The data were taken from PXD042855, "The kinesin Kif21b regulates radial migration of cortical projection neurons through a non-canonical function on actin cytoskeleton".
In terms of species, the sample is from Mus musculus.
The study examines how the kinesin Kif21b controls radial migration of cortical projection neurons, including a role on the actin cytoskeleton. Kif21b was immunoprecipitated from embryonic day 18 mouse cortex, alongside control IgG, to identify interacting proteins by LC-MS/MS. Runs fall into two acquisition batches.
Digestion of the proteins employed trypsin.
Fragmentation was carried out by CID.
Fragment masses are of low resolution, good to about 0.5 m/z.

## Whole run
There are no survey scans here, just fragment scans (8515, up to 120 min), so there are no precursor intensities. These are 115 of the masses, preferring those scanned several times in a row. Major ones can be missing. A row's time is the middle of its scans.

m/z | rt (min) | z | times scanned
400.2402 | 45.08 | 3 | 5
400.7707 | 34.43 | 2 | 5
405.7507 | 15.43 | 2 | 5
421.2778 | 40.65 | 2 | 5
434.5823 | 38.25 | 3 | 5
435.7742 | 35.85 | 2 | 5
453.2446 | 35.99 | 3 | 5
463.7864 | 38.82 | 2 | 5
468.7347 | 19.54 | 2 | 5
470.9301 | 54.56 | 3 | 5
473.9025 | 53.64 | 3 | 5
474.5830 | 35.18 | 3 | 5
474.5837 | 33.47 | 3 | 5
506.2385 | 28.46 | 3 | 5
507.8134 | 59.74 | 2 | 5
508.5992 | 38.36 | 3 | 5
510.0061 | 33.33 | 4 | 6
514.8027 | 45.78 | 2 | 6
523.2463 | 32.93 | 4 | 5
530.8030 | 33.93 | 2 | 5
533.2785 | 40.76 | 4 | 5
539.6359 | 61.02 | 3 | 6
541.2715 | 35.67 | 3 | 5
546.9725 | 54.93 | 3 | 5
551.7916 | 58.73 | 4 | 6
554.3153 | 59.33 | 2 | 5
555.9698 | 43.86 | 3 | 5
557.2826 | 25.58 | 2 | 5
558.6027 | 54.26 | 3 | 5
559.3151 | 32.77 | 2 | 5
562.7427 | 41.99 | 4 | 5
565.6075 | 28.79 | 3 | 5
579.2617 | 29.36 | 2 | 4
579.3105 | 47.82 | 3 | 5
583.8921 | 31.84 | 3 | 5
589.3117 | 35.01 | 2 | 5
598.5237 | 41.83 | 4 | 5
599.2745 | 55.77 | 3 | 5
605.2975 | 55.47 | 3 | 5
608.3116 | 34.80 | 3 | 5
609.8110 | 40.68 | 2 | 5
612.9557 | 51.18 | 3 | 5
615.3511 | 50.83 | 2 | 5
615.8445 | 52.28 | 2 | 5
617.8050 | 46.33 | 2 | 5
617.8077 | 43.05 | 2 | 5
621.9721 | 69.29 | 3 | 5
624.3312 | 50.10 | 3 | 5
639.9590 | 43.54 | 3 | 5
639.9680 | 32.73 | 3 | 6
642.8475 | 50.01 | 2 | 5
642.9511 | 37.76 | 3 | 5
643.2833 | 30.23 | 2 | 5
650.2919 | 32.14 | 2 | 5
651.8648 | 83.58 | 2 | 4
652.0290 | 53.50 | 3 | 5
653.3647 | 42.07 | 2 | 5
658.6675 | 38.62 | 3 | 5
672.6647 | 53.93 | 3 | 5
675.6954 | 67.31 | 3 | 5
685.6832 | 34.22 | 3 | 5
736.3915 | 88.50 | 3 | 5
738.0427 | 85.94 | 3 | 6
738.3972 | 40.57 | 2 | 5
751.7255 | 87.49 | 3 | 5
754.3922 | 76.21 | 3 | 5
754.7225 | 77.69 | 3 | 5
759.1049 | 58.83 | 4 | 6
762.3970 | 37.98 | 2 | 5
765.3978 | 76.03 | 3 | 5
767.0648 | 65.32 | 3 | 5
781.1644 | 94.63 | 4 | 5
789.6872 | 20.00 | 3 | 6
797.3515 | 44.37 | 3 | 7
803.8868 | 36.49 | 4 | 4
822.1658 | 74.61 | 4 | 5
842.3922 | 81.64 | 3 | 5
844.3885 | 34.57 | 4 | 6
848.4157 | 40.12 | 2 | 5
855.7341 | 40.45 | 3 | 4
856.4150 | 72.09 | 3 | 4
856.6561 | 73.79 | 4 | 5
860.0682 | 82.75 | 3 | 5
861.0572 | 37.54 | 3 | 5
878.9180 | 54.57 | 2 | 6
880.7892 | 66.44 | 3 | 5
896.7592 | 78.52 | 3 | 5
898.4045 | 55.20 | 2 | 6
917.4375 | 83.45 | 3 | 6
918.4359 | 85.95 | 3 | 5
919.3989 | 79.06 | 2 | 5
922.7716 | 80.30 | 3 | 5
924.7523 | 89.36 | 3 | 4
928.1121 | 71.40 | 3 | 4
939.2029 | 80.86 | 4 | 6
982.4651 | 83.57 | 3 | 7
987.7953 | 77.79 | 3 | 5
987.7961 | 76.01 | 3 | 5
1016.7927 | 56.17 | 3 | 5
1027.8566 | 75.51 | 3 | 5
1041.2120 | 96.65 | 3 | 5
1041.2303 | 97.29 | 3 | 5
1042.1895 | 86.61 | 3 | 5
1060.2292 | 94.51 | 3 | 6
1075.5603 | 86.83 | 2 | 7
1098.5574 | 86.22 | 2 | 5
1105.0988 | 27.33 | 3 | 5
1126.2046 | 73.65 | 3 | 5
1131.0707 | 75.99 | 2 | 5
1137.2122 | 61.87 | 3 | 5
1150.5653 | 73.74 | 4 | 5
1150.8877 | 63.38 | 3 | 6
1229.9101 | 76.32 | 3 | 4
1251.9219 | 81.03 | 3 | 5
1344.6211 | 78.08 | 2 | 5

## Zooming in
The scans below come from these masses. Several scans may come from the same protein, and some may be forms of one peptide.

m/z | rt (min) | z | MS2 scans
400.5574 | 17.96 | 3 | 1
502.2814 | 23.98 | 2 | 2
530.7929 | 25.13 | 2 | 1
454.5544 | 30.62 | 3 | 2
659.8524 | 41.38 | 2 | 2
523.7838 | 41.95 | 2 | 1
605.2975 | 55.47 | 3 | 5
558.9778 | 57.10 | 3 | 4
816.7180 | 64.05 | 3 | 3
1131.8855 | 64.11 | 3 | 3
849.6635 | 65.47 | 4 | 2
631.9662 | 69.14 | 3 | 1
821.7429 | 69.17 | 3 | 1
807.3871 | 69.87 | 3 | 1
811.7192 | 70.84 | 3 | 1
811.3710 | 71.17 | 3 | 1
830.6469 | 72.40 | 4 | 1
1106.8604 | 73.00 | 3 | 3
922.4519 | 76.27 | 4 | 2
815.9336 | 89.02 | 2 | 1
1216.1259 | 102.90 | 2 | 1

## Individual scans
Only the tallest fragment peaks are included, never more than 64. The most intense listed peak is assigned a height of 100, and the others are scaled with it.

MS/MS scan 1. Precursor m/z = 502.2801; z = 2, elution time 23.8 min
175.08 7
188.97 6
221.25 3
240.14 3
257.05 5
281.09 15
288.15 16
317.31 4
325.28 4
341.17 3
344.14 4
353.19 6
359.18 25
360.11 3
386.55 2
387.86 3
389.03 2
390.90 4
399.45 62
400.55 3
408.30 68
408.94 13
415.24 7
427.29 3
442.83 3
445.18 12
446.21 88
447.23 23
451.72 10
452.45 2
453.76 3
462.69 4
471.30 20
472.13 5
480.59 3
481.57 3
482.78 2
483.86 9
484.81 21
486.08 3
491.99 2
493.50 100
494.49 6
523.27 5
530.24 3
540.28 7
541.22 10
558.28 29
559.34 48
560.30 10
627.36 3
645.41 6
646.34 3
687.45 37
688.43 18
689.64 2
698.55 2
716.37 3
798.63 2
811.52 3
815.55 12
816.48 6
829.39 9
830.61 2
Call: TSQQISALR
Estimated confidence: secure, 99%
From: Kinesin-like protein KIF21B (Kif21b, Q9QXL1)
Matched peaks:
mz,ion
175.08,y1
188.97,b2
288.15,y2
341.17,y3-H2O
359.18,y3
360.11,y3+i
399.45,y7-H2O^2
408.30,y7^2
445.18,b4
446.21,y4
447.23,y4+i
451.72,y8^2
493.50,precursor-H2O^2
530.24,a5
540.28,b5-H2O
541.22,b5-NH3
558.28,b5
559.34,y5
560.30,y5+i
627.36,b6-H2O
645.41,b6
646.34,b6+i
687.45,y6
688.43,y6+i
716.37,b7
815.55,y7
816.48,y7+i
829.39,b8

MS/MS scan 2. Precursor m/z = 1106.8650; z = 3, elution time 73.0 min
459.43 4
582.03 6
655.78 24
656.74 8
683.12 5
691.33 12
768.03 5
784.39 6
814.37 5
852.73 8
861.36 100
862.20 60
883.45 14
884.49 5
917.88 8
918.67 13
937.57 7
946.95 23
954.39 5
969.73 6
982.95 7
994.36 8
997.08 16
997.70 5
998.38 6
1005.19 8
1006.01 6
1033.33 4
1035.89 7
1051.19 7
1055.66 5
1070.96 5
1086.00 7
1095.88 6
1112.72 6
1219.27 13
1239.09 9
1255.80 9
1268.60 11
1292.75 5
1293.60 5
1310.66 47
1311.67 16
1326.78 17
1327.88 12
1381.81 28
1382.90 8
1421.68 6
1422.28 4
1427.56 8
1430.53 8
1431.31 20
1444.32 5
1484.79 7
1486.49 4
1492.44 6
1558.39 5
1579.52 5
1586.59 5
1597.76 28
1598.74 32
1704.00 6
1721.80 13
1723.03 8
Call: VC(+57.02)AQPDLVNETVTGLPDGAAPTGTEYETLTAK
Estimated confidence: probable, 90%
From: Kinesin-like protein KIF21B (Kif21b, Q9QXL1)
Matched peaks:
mz,ion
655.78,y12^2
691.33,y13^2
784.39,b7
852.73,y17-H2O^2 or y17-NH3^2
861.36,y17^2
883.45,b8
884.49,b8+i
917.88,y18^2
946.95,y19^2
954.39,y8
997.08,y20^2
1005.19,b20^2
1055.66,y9
1112.72,y10
1268.60,y25^2
1292.75,y12-H2O
1310.66,y12
1311.67,y12+i
1326.78,b12
1327.88,b12+i
1381.81,y13
1382.90,y13+i
1427.56,b13
1430.53,y28^2
1444.32,b28^2
1484.79,b14
1597.76,b15
1598.74,b15+i
1721.80,y17

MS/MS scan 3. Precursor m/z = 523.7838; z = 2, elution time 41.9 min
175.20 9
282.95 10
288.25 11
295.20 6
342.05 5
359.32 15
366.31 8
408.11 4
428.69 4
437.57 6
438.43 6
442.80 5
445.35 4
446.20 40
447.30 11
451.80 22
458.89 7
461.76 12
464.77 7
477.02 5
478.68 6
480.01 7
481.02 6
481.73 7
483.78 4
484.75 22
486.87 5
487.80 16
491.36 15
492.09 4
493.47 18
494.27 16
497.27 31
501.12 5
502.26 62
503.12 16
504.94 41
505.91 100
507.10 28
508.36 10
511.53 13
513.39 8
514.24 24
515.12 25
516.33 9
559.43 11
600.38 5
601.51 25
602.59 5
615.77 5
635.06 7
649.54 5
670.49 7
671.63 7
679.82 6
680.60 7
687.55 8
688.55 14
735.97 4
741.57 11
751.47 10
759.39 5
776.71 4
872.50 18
Compared with scan 1, the neutral mass is about 43.01 Da heavier. The peaks in common include that scan's y1, y2, y3, y4, y5, y6 and y8^2. Moved by the same mass: that scan's b5 to 601.51, b6 to 688.55, b7 to 759.39, b8 to 872.50.
Call: (+43.01)-TSQQISALR
Estimated confidence: probable, 90%
From: Kinesin-like protein KIF21B (Kif21b, Q9QXL1)
Matched peaks:
mz,ion
175.20,y1
288.25,y2
359.32,y3
446.20,y4
447.30,y4+i
451.80,y8^2
515.12,precursor-H2O^2
559.43,y5
601.51,b5
602.59,b5+i
687.55,y6
688.55,b6
759.39,b7
872.50,b8

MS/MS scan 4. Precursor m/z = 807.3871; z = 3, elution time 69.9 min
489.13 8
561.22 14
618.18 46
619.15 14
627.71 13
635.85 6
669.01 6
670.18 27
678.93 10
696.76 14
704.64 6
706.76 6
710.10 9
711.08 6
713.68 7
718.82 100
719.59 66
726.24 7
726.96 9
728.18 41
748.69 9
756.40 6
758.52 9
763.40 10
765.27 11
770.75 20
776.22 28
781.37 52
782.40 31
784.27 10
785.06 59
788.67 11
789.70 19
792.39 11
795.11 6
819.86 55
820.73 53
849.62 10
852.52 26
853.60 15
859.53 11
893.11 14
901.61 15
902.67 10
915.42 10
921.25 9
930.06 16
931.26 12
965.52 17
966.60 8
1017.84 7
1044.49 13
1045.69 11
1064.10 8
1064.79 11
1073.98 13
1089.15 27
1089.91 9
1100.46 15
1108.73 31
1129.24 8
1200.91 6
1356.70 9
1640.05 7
Call: LIEGC(+57.02)FEGYNATVLAYGQTGAGK via the M+1 peak
Estimated confidence: favoured, 70%
Not ruled out: LIEGC(+57.02)FEGYN(+0.98)ATVLAYGQTGAGK, outside chance, 15%; something else, outside chance, 15%
From: Kinesin-like protein KIF21B (Kif21b, Q9QXL1)
Matched peaks for the leading candidate:
mz,ion
561.22,y6
618.18,y7
619.15,y7+i
627.71,b11^2
718.82,b13-H2O^2
728.18,b13^2
763.40,y8-H2O
781.37,y8
782.40,y8+i
784.27,b14^2
819.86,b15^2
852.52,y9
853.60,y9+i
901.61,b16^2
930.06,b17^2
965.52,y10
966.60,y10+i
1044.49,b19^2
1064.10,b20-H2O^2
1108.73,b21^2

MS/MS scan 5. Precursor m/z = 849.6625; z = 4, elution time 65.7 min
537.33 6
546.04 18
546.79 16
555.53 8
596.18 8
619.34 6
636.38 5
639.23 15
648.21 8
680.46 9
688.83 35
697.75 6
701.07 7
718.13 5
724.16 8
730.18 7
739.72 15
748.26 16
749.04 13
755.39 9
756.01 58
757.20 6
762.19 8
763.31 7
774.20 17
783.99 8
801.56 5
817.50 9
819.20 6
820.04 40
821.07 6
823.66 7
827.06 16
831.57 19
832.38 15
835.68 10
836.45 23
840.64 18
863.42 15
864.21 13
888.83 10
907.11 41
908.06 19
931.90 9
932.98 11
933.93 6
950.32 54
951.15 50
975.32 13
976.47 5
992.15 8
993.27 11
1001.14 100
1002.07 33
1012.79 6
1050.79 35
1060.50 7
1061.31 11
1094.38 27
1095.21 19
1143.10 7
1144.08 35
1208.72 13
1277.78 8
Call: QSSGLYSLSSVVSVTSSSQPVTC(+57.02)NVAHPATN(+0.98)TK via the M+1 peak
Estimated confidence: uncertain, 55%
Not ruled out: QSSGLYSLSSVVSVTSSSQ(+0.98)PVTC(+57.02)NVAHPATN(+0.98)TK, outside chance, 15%; something else, outside chance, 30%
Matched peaks for the leading candidate:
mz,ion
619.34,b6-NH3
636.38,b6
756.01,y14^2
820.04,y15^2
835.68,b17^2
836.45,b8
840.64,y8
863.42,y16^2
907.11,y17^2
950.32,y18^2
1001.14,y19^2
1012.79,y29^3
1050.79,y20^2
1094.38,y21^2
1208.72,b12
1277.78,b13-H2O

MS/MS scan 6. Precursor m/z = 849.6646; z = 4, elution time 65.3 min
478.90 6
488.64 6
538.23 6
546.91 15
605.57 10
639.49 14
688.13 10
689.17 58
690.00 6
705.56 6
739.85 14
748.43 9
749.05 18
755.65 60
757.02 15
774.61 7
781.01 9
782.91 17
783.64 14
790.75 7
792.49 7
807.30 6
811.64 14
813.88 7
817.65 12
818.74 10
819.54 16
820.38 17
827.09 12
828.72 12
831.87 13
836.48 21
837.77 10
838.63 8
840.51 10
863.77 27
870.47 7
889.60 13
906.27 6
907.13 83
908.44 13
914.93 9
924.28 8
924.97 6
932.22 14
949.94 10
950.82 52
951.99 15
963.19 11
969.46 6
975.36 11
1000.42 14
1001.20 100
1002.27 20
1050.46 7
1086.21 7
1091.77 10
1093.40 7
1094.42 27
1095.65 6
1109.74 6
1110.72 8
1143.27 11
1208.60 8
Call: QSSGLYSLSSVVSVTSSSQ(+0.98)PVTC(+57.02)NVAHPATN(+0.98)TK
Estimated confidence: uncertain, 40%
Not ruled out: Q(+0.98)SSGLYSLSSVVSVTSSSQPVTC(+57.02)NVAHPATN(+0.98)TK, outside chance, 15%; QSSGLYSLSSVVSVTSSSQ(+0.98)PVTC(+57.02)N(+0.98)VAHPATNTK, outside chance, 10%; QSSGLYSLSSVVSVTSSSQPVTC(+57.02)N(+0.98)VAHPATNTK via the M+1 peak, outside chance, 10%; something else, outside chance, 25%
Matched peaks for the leading candidate:
mz,ion
605.57,y17^3
782.91,b16-H2O^2
820.38,y15^2
836.48,b8
840.51,y8
863.77,y16^2
907.13,y17^2
950.82,y18^2
975.36,y28^3
1001.20,y19^2
1094.42,y21^2
1109.74,b11
1208.60,b12

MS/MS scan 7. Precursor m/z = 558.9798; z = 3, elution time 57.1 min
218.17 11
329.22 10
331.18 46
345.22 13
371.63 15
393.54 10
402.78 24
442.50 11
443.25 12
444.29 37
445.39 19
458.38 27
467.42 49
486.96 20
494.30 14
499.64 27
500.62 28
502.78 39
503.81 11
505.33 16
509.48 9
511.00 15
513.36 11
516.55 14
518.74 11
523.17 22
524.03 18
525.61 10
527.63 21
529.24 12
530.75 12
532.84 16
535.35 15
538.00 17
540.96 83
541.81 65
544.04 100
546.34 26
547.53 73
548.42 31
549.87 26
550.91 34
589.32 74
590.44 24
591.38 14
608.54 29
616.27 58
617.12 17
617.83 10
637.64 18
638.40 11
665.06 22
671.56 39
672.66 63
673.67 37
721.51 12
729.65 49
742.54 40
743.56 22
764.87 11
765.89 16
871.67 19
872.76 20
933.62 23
Call: VTQLM(+15.99)SQEANLLLAK
Estimated confidence: secure, 99%
From: Kinesin-like protein KIF21B (Kif21b, Q9QXL1)
Matched peaks:
mz,ion
218.17,y2
329.22,b3
331.18,y3
402.78,b7^2
444.29,y4
458.38,b8-H2O^2
467.42,b8^2
500.62,y9^2
502.78,b9^2
544.04,y10^2
550.91,b10-H2O^2
589.32,b5
590.44,b5+i
616.27,b11^2
671.56,y6
672.66,b12^2
729.65,b13^2
742.54,y7
743.56,y7+i
764.87,b14^2
871.67,y8

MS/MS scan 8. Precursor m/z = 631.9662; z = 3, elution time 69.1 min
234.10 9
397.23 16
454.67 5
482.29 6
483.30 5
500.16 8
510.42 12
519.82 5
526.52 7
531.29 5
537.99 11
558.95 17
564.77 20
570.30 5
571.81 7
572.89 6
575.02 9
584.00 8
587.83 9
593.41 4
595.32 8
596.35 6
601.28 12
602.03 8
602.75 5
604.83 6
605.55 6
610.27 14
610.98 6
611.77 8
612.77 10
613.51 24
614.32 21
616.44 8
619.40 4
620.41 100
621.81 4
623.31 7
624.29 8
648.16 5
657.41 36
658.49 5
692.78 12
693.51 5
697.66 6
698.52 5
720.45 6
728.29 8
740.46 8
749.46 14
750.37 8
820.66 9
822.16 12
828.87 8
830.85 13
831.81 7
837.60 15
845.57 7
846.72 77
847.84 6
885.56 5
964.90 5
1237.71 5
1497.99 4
Call: DTAP(+15.99)VLDSDGSYFIYSK
Estimated confidence: favoured, 70%
Not ruled out: something else, outside chance, 30%
From: Immunoglobulin heavy constant gamma 2B (Ighg2b, P01867), if the peptide is right
Matched peaks:
mz,ion
234.10,y2
397.23,y3
482.29,b5-H2O
500.16,b5
510.42,y4
537.99,b11^2
575.02,y10-H2O^2
584.00,y10^2
595.32,b6-H2O
610.27,b12-H2O^2
613.51,b6
619.40,b12^2
657.41,y5
658.49,y5+i
692.78,b13^2
728.29,b7
740.46,b14-H2O^2
749.46,b14^2
820.66,y6
822.16,b15-H2O^2
830.85,b15^2 or y15-H2O^2
1237.71,b12

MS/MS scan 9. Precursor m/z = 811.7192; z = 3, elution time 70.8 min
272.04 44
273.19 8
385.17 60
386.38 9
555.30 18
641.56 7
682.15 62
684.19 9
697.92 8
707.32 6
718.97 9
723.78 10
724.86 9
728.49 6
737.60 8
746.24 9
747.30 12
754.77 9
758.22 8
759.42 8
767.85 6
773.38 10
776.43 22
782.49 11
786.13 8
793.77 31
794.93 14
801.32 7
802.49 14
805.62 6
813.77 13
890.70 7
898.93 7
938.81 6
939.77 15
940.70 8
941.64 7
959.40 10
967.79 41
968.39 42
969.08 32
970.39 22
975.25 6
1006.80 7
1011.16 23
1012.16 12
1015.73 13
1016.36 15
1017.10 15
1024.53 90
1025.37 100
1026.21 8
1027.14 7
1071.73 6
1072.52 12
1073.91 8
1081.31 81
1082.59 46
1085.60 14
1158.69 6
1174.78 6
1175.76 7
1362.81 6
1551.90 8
Call: TYTMGTGFDTVTSEEEQ(+0.98)GIIPR
Estimated confidence: favoured, 70%
Not ruled out: TYTMGTGFDTVTSEEEQGIIPR via the M+1 peak, outside chance, 15%
From: Kinesin-like protein KIF21B (Kif21b, Q9QXL1)
Matched peaks for the leading candidate:
mz,ion
272.04,y2
385.17,y3
555.30,y5
682.15,b13^2
684.19,y6 or a7
737.60,b14-H2O^2
746.24,b14^2
939.77,b17^2
959.40,b18-H2O^2
968.39,b18^2
969.08,y18^2
1025.37,b19^2
1072.52,b20-H2O^2
1081.31,b20^2
1158.69,y10

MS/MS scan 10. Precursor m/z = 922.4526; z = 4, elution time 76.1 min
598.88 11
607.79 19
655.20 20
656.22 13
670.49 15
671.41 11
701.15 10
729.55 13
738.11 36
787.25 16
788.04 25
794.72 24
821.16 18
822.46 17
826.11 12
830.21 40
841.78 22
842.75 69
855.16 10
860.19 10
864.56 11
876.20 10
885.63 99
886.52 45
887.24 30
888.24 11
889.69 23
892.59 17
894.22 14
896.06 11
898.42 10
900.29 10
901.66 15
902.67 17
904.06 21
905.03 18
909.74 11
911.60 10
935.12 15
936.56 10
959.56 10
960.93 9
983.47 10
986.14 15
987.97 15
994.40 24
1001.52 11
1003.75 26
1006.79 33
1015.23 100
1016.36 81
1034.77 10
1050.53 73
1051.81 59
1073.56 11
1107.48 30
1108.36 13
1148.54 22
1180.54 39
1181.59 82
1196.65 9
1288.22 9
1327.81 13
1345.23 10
Call: LLQDSLGGNSQTIM(+15.99)IAC(+57.02)VSPSDRDFM(+15.99)ETLNTLK
Estimated confidence: probable, 90%
From: Kinesin-like protein KIF21B (Kif21b, Q9QXL1) (or a close relative)
Matched peaks:
mz,ion
670.49,b6
830.21,b16^2
885.63,y15^2
898.42,b9
935.12,y16^2
959.56,b18^2
1006.79,y27^3
1015.23,y17^2
1050.53,y18^2
1051.81,b20^2
1107.48,y19^2
1180.54,y20^2
1196.65,b12-H2O
1327.81,b13

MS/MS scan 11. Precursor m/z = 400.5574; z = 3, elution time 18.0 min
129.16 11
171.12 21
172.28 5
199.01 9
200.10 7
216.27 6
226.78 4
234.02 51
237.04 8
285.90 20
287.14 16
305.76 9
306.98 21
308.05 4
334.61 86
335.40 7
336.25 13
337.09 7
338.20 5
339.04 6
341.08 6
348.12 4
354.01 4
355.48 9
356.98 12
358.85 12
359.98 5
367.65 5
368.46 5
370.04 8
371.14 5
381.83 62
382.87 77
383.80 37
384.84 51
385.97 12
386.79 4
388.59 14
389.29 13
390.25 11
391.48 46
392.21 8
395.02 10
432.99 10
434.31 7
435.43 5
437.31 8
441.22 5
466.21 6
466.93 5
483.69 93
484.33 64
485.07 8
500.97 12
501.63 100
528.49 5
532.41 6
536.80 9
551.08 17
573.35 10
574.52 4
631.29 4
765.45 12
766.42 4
Call: VVHVPYRDSK
Estimated confidence: secure, 99%
From: Kinesin-like protein KIF21B (Kif21b, Q9QXL1)
Matched peaks:
mz,ion
129.16,y1-H2O
171.12,a2
199.01,b2
216.27,y2-H2O
234.02,y2
334.61,y5^2 or y8^3
336.25,b3
432.99,y7^2
483.69,b8^2
501.63,y8^2
532.41,b5
551.08,y9^2
765.45,y6
766.42,y6+i

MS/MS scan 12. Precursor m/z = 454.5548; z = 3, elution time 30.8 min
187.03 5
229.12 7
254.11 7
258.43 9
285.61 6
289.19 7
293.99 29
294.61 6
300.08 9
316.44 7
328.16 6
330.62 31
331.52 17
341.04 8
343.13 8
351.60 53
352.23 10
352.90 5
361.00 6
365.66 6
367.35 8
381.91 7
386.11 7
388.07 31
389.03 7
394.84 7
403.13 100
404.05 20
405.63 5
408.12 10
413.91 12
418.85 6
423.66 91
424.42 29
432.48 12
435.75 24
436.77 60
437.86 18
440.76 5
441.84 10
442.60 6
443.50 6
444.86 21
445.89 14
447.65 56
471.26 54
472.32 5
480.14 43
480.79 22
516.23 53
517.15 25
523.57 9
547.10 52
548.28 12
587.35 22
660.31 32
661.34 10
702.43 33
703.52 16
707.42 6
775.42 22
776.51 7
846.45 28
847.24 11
Call: AM(+15.99)QEAIDAINNR
Estimated confidence: secure, 99%
From: Kinesin-like protein KIF21B (Kif21b, Q9QXL1)
Matched peaks:
mz,ion
289.19,y2
330.62,b6^2
351.60,y6^2
386.11,y3-NH3
388.07,b7^2
403.13,y3
404.05,y3+i
408.12,y7^2
423.66,b8^2
471.26,b9-H2O^2
480.14,b9^2
516.23,y4
547.10,b5
548.28,b5+i
587.35,y5
660.31,b6
661.34,b6+i
702.43,y6
703.52,y6+i
775.42,b7
776.51,b7+i
846.45,b8

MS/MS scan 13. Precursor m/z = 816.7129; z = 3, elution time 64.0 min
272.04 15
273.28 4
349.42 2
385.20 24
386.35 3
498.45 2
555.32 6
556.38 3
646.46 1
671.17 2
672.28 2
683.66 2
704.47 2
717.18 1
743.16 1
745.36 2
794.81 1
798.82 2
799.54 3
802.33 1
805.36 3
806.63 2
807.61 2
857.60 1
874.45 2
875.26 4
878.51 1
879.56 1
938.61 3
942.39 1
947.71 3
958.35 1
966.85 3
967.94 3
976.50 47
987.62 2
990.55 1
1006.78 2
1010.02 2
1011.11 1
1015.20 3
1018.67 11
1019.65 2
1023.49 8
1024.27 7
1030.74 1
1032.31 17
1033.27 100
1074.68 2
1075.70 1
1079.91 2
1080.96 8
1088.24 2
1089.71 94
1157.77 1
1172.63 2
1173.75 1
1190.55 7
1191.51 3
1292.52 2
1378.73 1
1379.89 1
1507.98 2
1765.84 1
Call: TYTM(+15.99)GTGFDTVTSEEEQGIIPR
Estimated confidence: secure, 99%
From: Kinesin-like protein KIF21B (Kif21b, Q9QXL1)
Matched peaks:
mz,ion
272.04,y2
385.20,y3
386.35,y3+i
498.45,y4
555.32,y5
671.17,b6
875.26,b8
938.61,b17-H2O^2
947.71,b17^2
966.85,b18-H2O^2
1023.49,b19-H2O^2
1032.31,b19^2
1033.27,y19-H2O^2
1080.96,b20-NH3^2
1190.55,b11
1191.51,b11+i

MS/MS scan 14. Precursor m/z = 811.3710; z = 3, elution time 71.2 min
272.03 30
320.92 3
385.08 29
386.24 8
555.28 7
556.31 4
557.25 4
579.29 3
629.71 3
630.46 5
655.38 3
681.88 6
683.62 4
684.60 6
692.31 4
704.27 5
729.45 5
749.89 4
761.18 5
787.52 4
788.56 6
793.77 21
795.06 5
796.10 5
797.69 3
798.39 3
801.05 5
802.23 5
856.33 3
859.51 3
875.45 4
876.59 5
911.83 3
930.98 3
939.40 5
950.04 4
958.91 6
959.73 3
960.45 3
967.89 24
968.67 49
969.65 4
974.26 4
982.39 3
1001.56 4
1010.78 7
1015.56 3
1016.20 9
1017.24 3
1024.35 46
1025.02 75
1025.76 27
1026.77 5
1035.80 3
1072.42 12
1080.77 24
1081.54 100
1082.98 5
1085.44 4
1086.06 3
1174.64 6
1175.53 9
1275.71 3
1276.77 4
Relative to scan 13, the neutral mass is about 16.03 Da lighter. Recurring here: that scan's y2, y3 and y5. Shifted by that mass, divided by the ion's charge: that scan's b6 to 655.38, b19^2 to 1024.35.
Call: TYTMGTGFDTVTSEEEQGIIPR
Estimated confidence: probable, 90%
From: Kinesin-like protein KIF21B (Kif21b, Q9QXL1)
Matched peaks:
mz,ion
272.03,y2
385.08,y3
386.24,y3+i
555.28,y5
655.38,b6
681.88,b13^2
787.52,y14^2
875.45,b16^2
967.89,b18^2
968.67,y18^2
974.26,b9
1024.35,b19^2
1072.42,b20-H2O^2 or b20-NH3^2
1080.77,b20^2

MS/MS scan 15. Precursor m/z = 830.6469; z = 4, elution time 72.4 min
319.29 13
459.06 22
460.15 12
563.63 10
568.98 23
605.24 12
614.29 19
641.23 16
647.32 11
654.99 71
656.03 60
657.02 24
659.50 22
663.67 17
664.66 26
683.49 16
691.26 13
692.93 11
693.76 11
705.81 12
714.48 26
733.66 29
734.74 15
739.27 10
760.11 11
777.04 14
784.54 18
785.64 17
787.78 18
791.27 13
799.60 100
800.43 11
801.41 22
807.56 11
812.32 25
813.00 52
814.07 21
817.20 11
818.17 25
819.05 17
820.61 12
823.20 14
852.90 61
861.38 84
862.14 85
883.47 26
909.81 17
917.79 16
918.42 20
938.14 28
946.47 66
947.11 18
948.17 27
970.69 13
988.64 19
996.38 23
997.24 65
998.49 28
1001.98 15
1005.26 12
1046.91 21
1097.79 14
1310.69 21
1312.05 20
Call: VC(+57.02)AQPDLVNETVTGLPDGAAPTGTEYETLTAK via the M+1 peak
Estimated confidence: uncertain, 60%
Not ruled out: VC(+57.02)AQPDLVN(+0.98)ETVTGLPDGAAPTGTEYETLTAK, outside chance, 20%; something else, outside chance, 20%
From: Kinesin-like protein KIF21B (Kif21b, Q9QXL1), if the peptide is right
Matched peaks for the leading candidate:
mz,ion
319.29,y3
459.06,b4
691.26,y13^2
799.60,b15^2
813.00,y16^2
861.38,y17^2
883.47,b8
917.79,y18^2
946.47,y19^2
997.24,y20^2 or b9
1005.26,b20^2
1046.91,y21^2
1310.69,y12

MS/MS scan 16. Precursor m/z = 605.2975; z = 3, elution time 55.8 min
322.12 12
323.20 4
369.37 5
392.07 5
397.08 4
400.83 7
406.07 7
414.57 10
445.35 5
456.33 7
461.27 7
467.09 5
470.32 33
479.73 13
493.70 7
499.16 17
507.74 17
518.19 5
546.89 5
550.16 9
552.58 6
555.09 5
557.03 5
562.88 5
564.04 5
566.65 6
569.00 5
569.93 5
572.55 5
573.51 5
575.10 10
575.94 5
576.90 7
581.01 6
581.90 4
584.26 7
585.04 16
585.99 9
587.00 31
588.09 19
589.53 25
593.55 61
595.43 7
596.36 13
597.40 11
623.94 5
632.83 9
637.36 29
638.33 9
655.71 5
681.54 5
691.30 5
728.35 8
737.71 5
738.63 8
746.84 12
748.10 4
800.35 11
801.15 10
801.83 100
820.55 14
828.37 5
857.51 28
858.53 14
Call: RVIGEDGTEGYSDLFR
Estimated confidence: secure, 99%
From: Kinesin-like protein KIF21B (Kif21b, Q9QXL1)
Matched peaks:
mz,ion
322.12,y2
369.37,b3
414.57,b8^2
470.32,b9-H2O^2
479.73,b9^2
507.74,b10^2
550.16,y4
589.53,b11^2
632.83,b12^2
637.36,y5
638.33,y5+i
746.84,b14^2
800.35,y6
820.55,b15^2 or y15-H2O^2
828.37,b8
857.51,y7
858.53,y7+i

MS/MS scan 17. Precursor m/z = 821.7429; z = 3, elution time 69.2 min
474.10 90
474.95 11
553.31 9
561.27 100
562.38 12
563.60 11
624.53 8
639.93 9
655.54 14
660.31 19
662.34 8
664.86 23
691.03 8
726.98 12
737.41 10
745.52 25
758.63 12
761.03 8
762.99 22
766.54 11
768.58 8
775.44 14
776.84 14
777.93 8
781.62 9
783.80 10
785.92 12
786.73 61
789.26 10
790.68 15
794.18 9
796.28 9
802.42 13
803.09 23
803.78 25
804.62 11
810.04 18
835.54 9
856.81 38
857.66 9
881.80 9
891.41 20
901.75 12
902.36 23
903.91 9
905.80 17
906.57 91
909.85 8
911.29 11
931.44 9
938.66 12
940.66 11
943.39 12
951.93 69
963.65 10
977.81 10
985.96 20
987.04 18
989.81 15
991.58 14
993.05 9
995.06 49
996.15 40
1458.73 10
Call: LLQDSLGGNSQTIMIAC(+57.02)VSPSDR via the M+1 peak
Estimated confidence: uncertain, 60%
Not ruled out: LLQDSLGGNSQ(+0.98)TIMIAC(+57.02)VSPSDR, outside chance, 20%; LLQDSLGGN(+0.98)SQTIMIAC(+57.02)VSPSDR, outside chance, 5%; something else, outside chance, 15%
From: Kinesin-like protein KIF21B (Kif21b, Q9QXL1) (or a close relative)
Matched peaks for the leading candidate:
mz,ion
474.10,y4
474.95,y4+i
561.27,y5
562.38,y5+i
624.53,y11^2
655.54,b13-H2O^2
660.31,y6
786.73,b15^2
891.41,y8
951.93,b18^2
985.96,b19-H2O^2
995.06,b19^2
1458.73,b14

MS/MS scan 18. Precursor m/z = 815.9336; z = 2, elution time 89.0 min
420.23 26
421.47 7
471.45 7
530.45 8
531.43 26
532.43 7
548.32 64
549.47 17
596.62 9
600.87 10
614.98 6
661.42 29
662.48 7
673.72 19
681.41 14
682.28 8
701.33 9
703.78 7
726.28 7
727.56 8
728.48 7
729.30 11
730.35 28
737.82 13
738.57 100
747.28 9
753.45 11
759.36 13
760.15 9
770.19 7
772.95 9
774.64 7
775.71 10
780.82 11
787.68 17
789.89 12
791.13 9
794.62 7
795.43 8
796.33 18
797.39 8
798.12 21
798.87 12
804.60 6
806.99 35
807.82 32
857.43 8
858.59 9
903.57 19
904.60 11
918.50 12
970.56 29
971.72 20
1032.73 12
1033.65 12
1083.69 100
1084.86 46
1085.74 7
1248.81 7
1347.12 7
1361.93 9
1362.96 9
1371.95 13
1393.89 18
Call: (+43.01)-LINSQEELIQC(+57.02)LK
Estimated confidence: probable, 90%
From: Kinesin-like protein KIF21B (Kif21b, Q9QXL1)
Matched peaks:
mz,ion
420.23,y3
471.45,b4
530.45,y4-H2O
548.32,y4
549.47,y4+i
661.42,y5
662.48,y5+i
681.41,y11^2
774.64,y6
806.99,precursor-H2O^2
857.43,b7
903.57,y7
904.60,y7+i
970.56,b8
971.72,b8+i
1032.73,y8
1083.69,b9
1084.86,b9+i

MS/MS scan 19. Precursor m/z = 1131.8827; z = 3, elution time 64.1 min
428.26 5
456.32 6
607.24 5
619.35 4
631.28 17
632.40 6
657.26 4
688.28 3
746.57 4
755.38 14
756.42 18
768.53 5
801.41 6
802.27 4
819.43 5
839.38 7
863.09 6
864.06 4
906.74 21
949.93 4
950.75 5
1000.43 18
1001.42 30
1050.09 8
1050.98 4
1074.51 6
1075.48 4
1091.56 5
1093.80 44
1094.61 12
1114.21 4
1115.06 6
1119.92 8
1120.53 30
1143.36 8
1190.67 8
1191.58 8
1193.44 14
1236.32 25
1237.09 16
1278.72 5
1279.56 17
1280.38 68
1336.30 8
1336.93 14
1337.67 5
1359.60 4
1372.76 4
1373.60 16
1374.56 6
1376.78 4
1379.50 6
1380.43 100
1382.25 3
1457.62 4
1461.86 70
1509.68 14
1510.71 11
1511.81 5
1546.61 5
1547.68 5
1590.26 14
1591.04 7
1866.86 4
Call: QSSGLYSLSSVVSVTSSSQPVTC(+57.02)NVAHPATNTK
Estimated confidence: secure, 99%
Matched peaks:
mz,ion
456.32,b5-NH3
619.35,b6-NH3
631.28,y6
632.40,y6+i
657.26,y12^2
755.38,y14^2
756.42,y22-H2O^3
768.53,y7
839.38,y8
863.09,y16^2
906.74,y17^2
949.93,y18^2
1000.43,y19^2
1050.09,y20^2
1093.80,y21^2
1143.36,y22^2
1190.67,b12-H2O
1191.58,b12-NH3
1236.32,y24^2
1279.56,y25^2
1336.30,y26^2
1373.60,b27-H2O^2 or b27-NH3^2
1376.78,b14-H2O
1382.25,b27^2
1509.68,y14
1510.71,y14+i
1546.61,y30^2
1590.26,y31^2
1866.86,b19-H2O

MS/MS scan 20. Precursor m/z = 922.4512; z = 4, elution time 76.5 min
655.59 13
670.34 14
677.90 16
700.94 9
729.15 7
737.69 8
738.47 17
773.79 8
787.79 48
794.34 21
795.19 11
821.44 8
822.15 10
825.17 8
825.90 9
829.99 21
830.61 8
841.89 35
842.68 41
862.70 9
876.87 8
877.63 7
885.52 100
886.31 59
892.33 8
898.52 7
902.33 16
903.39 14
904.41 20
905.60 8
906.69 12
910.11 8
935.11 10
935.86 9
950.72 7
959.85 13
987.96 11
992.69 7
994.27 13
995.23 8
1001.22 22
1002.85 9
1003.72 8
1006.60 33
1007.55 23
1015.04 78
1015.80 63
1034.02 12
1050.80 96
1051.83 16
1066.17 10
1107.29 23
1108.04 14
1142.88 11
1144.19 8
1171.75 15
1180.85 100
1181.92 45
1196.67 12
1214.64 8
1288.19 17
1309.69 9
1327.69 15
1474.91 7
The same precursor as scan 10 and at about the same time. Recurring here: that scan's b18^2, y15^2, y16^2, y17^2, y18^2, y19^2, y20^2 and y27^3.
Call: LLQDSLGGNSQTIM(+15.99)IAC(+57.02)VSPSDRDFM(+15.99)ETLNTLK
Estimated confidence: probable, 90%
From: Kinesin-like protein KIF21B (Kif21b, Q9QXL1) (or a close relative)
Matched peaks:
mz,ion
670.34,b6
700.94,y18^3
787.79,y20^3
825.17,y21^3
829.99,b16^2
841.89,y14^2
885.52,y15^2
898.52,b9
910.11,b17^2
935.11,y16^2
950.72,b18-H2O^2
959.85,b18^2
1002.85,b19^2
1006.60,y27^3
1015.04,y17^2
1050.80,y18^2
1107.29,y19^2
1180.85,y20^2
1196.67,b12-H2O
1214.64,b12
1309.69,b13-H2O
1327.69,b13
1474.91,b14

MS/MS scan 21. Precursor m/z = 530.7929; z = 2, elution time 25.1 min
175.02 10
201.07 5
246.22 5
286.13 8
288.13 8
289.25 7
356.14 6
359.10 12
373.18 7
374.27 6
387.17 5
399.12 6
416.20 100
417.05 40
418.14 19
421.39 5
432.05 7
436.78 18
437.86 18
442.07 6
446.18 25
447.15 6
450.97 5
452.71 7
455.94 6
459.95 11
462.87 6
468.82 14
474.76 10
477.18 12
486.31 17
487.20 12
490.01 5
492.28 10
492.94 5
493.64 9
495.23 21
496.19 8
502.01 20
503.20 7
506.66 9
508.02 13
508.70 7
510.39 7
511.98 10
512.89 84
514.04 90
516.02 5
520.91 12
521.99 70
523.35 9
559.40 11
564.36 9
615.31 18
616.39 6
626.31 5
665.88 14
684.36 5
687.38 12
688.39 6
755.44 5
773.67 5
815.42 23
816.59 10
Against scan 1, the neutral mass is about 57.03 Da heavier. Shared peaks include scan 1's y1, y2, y3, y4, y5, y6 and y7. Moved by the same mass: scan 1's b5 to 615.31.
Call: (+57.02)-TSQQISALR
Estimated confidence: favoured, 70%
Not ruled out: something else, outside chance, 30%
From: Kinesin-like protein KIF21B (Kif21b, Q9QXL1), if the peptide is right
Matched peaks:
mz,ion
175.02,y1
288.13,y2
356.14,b3-H2O
359.10,y3
446.18,y4
447.15,y4+i
521.99,precursor-H2O^2
559.40,y5
615.31,b5
616.39,b5+i
684.36,b6-H2O
687.38,y6
688.39,y6+i
755.44,b7-H2O
815.42,y7
816.59,y7+i

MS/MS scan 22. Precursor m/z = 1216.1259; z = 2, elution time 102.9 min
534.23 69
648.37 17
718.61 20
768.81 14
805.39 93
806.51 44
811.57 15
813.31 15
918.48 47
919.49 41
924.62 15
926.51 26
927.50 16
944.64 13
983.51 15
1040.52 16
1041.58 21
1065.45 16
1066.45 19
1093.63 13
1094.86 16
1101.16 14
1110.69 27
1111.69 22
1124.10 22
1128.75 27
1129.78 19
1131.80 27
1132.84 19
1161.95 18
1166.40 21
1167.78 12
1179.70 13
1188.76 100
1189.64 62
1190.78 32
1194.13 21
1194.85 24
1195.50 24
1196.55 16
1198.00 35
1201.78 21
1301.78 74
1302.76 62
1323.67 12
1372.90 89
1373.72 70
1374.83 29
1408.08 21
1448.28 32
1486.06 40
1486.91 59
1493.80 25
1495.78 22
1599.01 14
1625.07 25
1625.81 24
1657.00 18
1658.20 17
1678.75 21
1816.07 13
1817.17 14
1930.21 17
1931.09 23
Call: EGISINC(+57.02)GLLALGN(+0.98)VISALGDQSK via the M+1 peak
Estimated confidence: probable, 90%
From: Kinesin-like protein KIF21B (Kif21b, Q9QXL1)
Matched peaks:
mz,ion
534.23,y5
805.39,y8
806.51,y8+i
813.31,b8-H2O
918.48,y9
926.51,b9-H2O
1040.52,b10-NH3
1110.69,b11-H2O
1111.69,b11-H2O+i
1189.64,y12
1190.78,y12+i
1373.72,y14
1374.83,y14+i
1486.91,y15
1495.78,b15-NH3
1625.81,b16
1657.00,y17
1658.20,y17+i
1931.09,y19

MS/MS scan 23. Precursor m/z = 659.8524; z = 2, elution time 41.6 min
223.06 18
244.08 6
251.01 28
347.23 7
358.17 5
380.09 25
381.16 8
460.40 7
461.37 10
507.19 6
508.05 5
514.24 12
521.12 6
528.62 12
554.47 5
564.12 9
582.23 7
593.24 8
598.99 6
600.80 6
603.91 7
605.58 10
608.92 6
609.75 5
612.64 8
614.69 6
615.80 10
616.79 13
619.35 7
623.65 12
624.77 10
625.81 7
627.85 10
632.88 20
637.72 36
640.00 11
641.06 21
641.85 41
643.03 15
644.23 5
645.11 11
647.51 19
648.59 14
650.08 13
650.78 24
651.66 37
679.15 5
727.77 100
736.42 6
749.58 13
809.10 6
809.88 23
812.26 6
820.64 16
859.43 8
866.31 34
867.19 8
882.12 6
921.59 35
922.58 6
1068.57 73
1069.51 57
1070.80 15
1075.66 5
Call: HIFTASSDLTVK
Estimated confidence: secure, 99%
From: a variant or close relative of Kinesin-like protein KIF21B (Kif21b, Q9QXL1)
Matched peaks:
mz,ion
223.06,a2
251.01,b2
347.23,y3
460.40,y4
461.37,y9^2
650.78,precursor-H2O^2
749.58,y7
820.64,y8
859.43,b8
921.59,y9
922.58,y9+i
1068.57,y10
1069.51,y10+i

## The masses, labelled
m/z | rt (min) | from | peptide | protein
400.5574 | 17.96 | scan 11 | VVHVPYRDSK | Kif21b
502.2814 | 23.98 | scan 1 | TSQQISALR | Kif21b
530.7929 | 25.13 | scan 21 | (+57.02)-TSQQISALR (uncertain) | Kif21b, if the peptide is right
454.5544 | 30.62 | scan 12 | AM(+15.99)QEAIDAINNR | Kif21b
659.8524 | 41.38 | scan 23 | HIFTASSDLTVK | a variant or close relative of Kif21b
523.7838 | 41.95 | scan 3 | (+43.01)-TSQQISALR | Kif21b
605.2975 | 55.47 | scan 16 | RVIGEDGTEGYSDLFR | Kif21b
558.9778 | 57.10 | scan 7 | VTQLM(+15.99)SQEANLLLAK | Kif21b
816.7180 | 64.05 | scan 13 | TYTM(+15.99)GTGFDTVTSEEEQGIIPR | Kif21b
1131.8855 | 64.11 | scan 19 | QSSGLYSLSSVVSVTSSSQPVTC(+57.02)NVAHPATNTK | -
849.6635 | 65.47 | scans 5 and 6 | QSSGLYSLSSVVSVTSSSQPVTC(+57.02)NVAHPATN(+0.98)TK via the M+1 peak (uncertain) | -
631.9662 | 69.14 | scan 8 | DTAP(+15.99)VLDSDGSYFIYSK (uncertain) | Ighg2b, if the peptide is right
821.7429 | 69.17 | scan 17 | LLQDSLGGNSQTIMIAC(+57.02)VSPSDR via the M+1 peak (modification uncertain) | Kif21b (or a close relative)
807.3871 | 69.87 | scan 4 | LIEGC(+57.02)FEGYNATVLAYGQTGAGK via the M+1 peak (uncertain) | Kif21b
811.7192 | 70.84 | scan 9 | TYTMGTGFDTVTSEEEQ(+0.98)GIIPR (uncertain) | Kif21b
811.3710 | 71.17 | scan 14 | TYTMGTGFDTVTSEEEQGIIPR | Kif21b
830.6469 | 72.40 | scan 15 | VC(+57.02)AQPDLVNETVTGLPDGAAPTGTEYETLTAK via the M+1 peak (uncertain) | Kif21b, if the peptide is right
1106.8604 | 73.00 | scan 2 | VC(+57.02)AQPDLVNETVTGLPDGAAPTGTEYETLTAK | Kif21b
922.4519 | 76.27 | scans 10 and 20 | LLQDSLGGNSQTIM(+15.99)IAC(+57.02)VSPSDRDFM(+15.99)ETLNTLK | Kif21b (or a close relative)
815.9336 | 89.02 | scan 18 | (+43.01)-LINSQEELIQC(+57.02)LK | Kif21b
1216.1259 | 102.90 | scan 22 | EGISINC(+57.02)GLLALGN(+0.98)VISALGDQSK via the M+1 peak | Kif21b

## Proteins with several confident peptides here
- Scans 1, 2, 3, 4, 7, 9, 10, 11, 12, 13, 14, 16, 17, 18, 20, 22 and 23: 13 peptides of Kinesin-like protein KIF21B (Kif21b, Q9QXL1) or of its close relatives. Scans 15 and 21 may belong here too.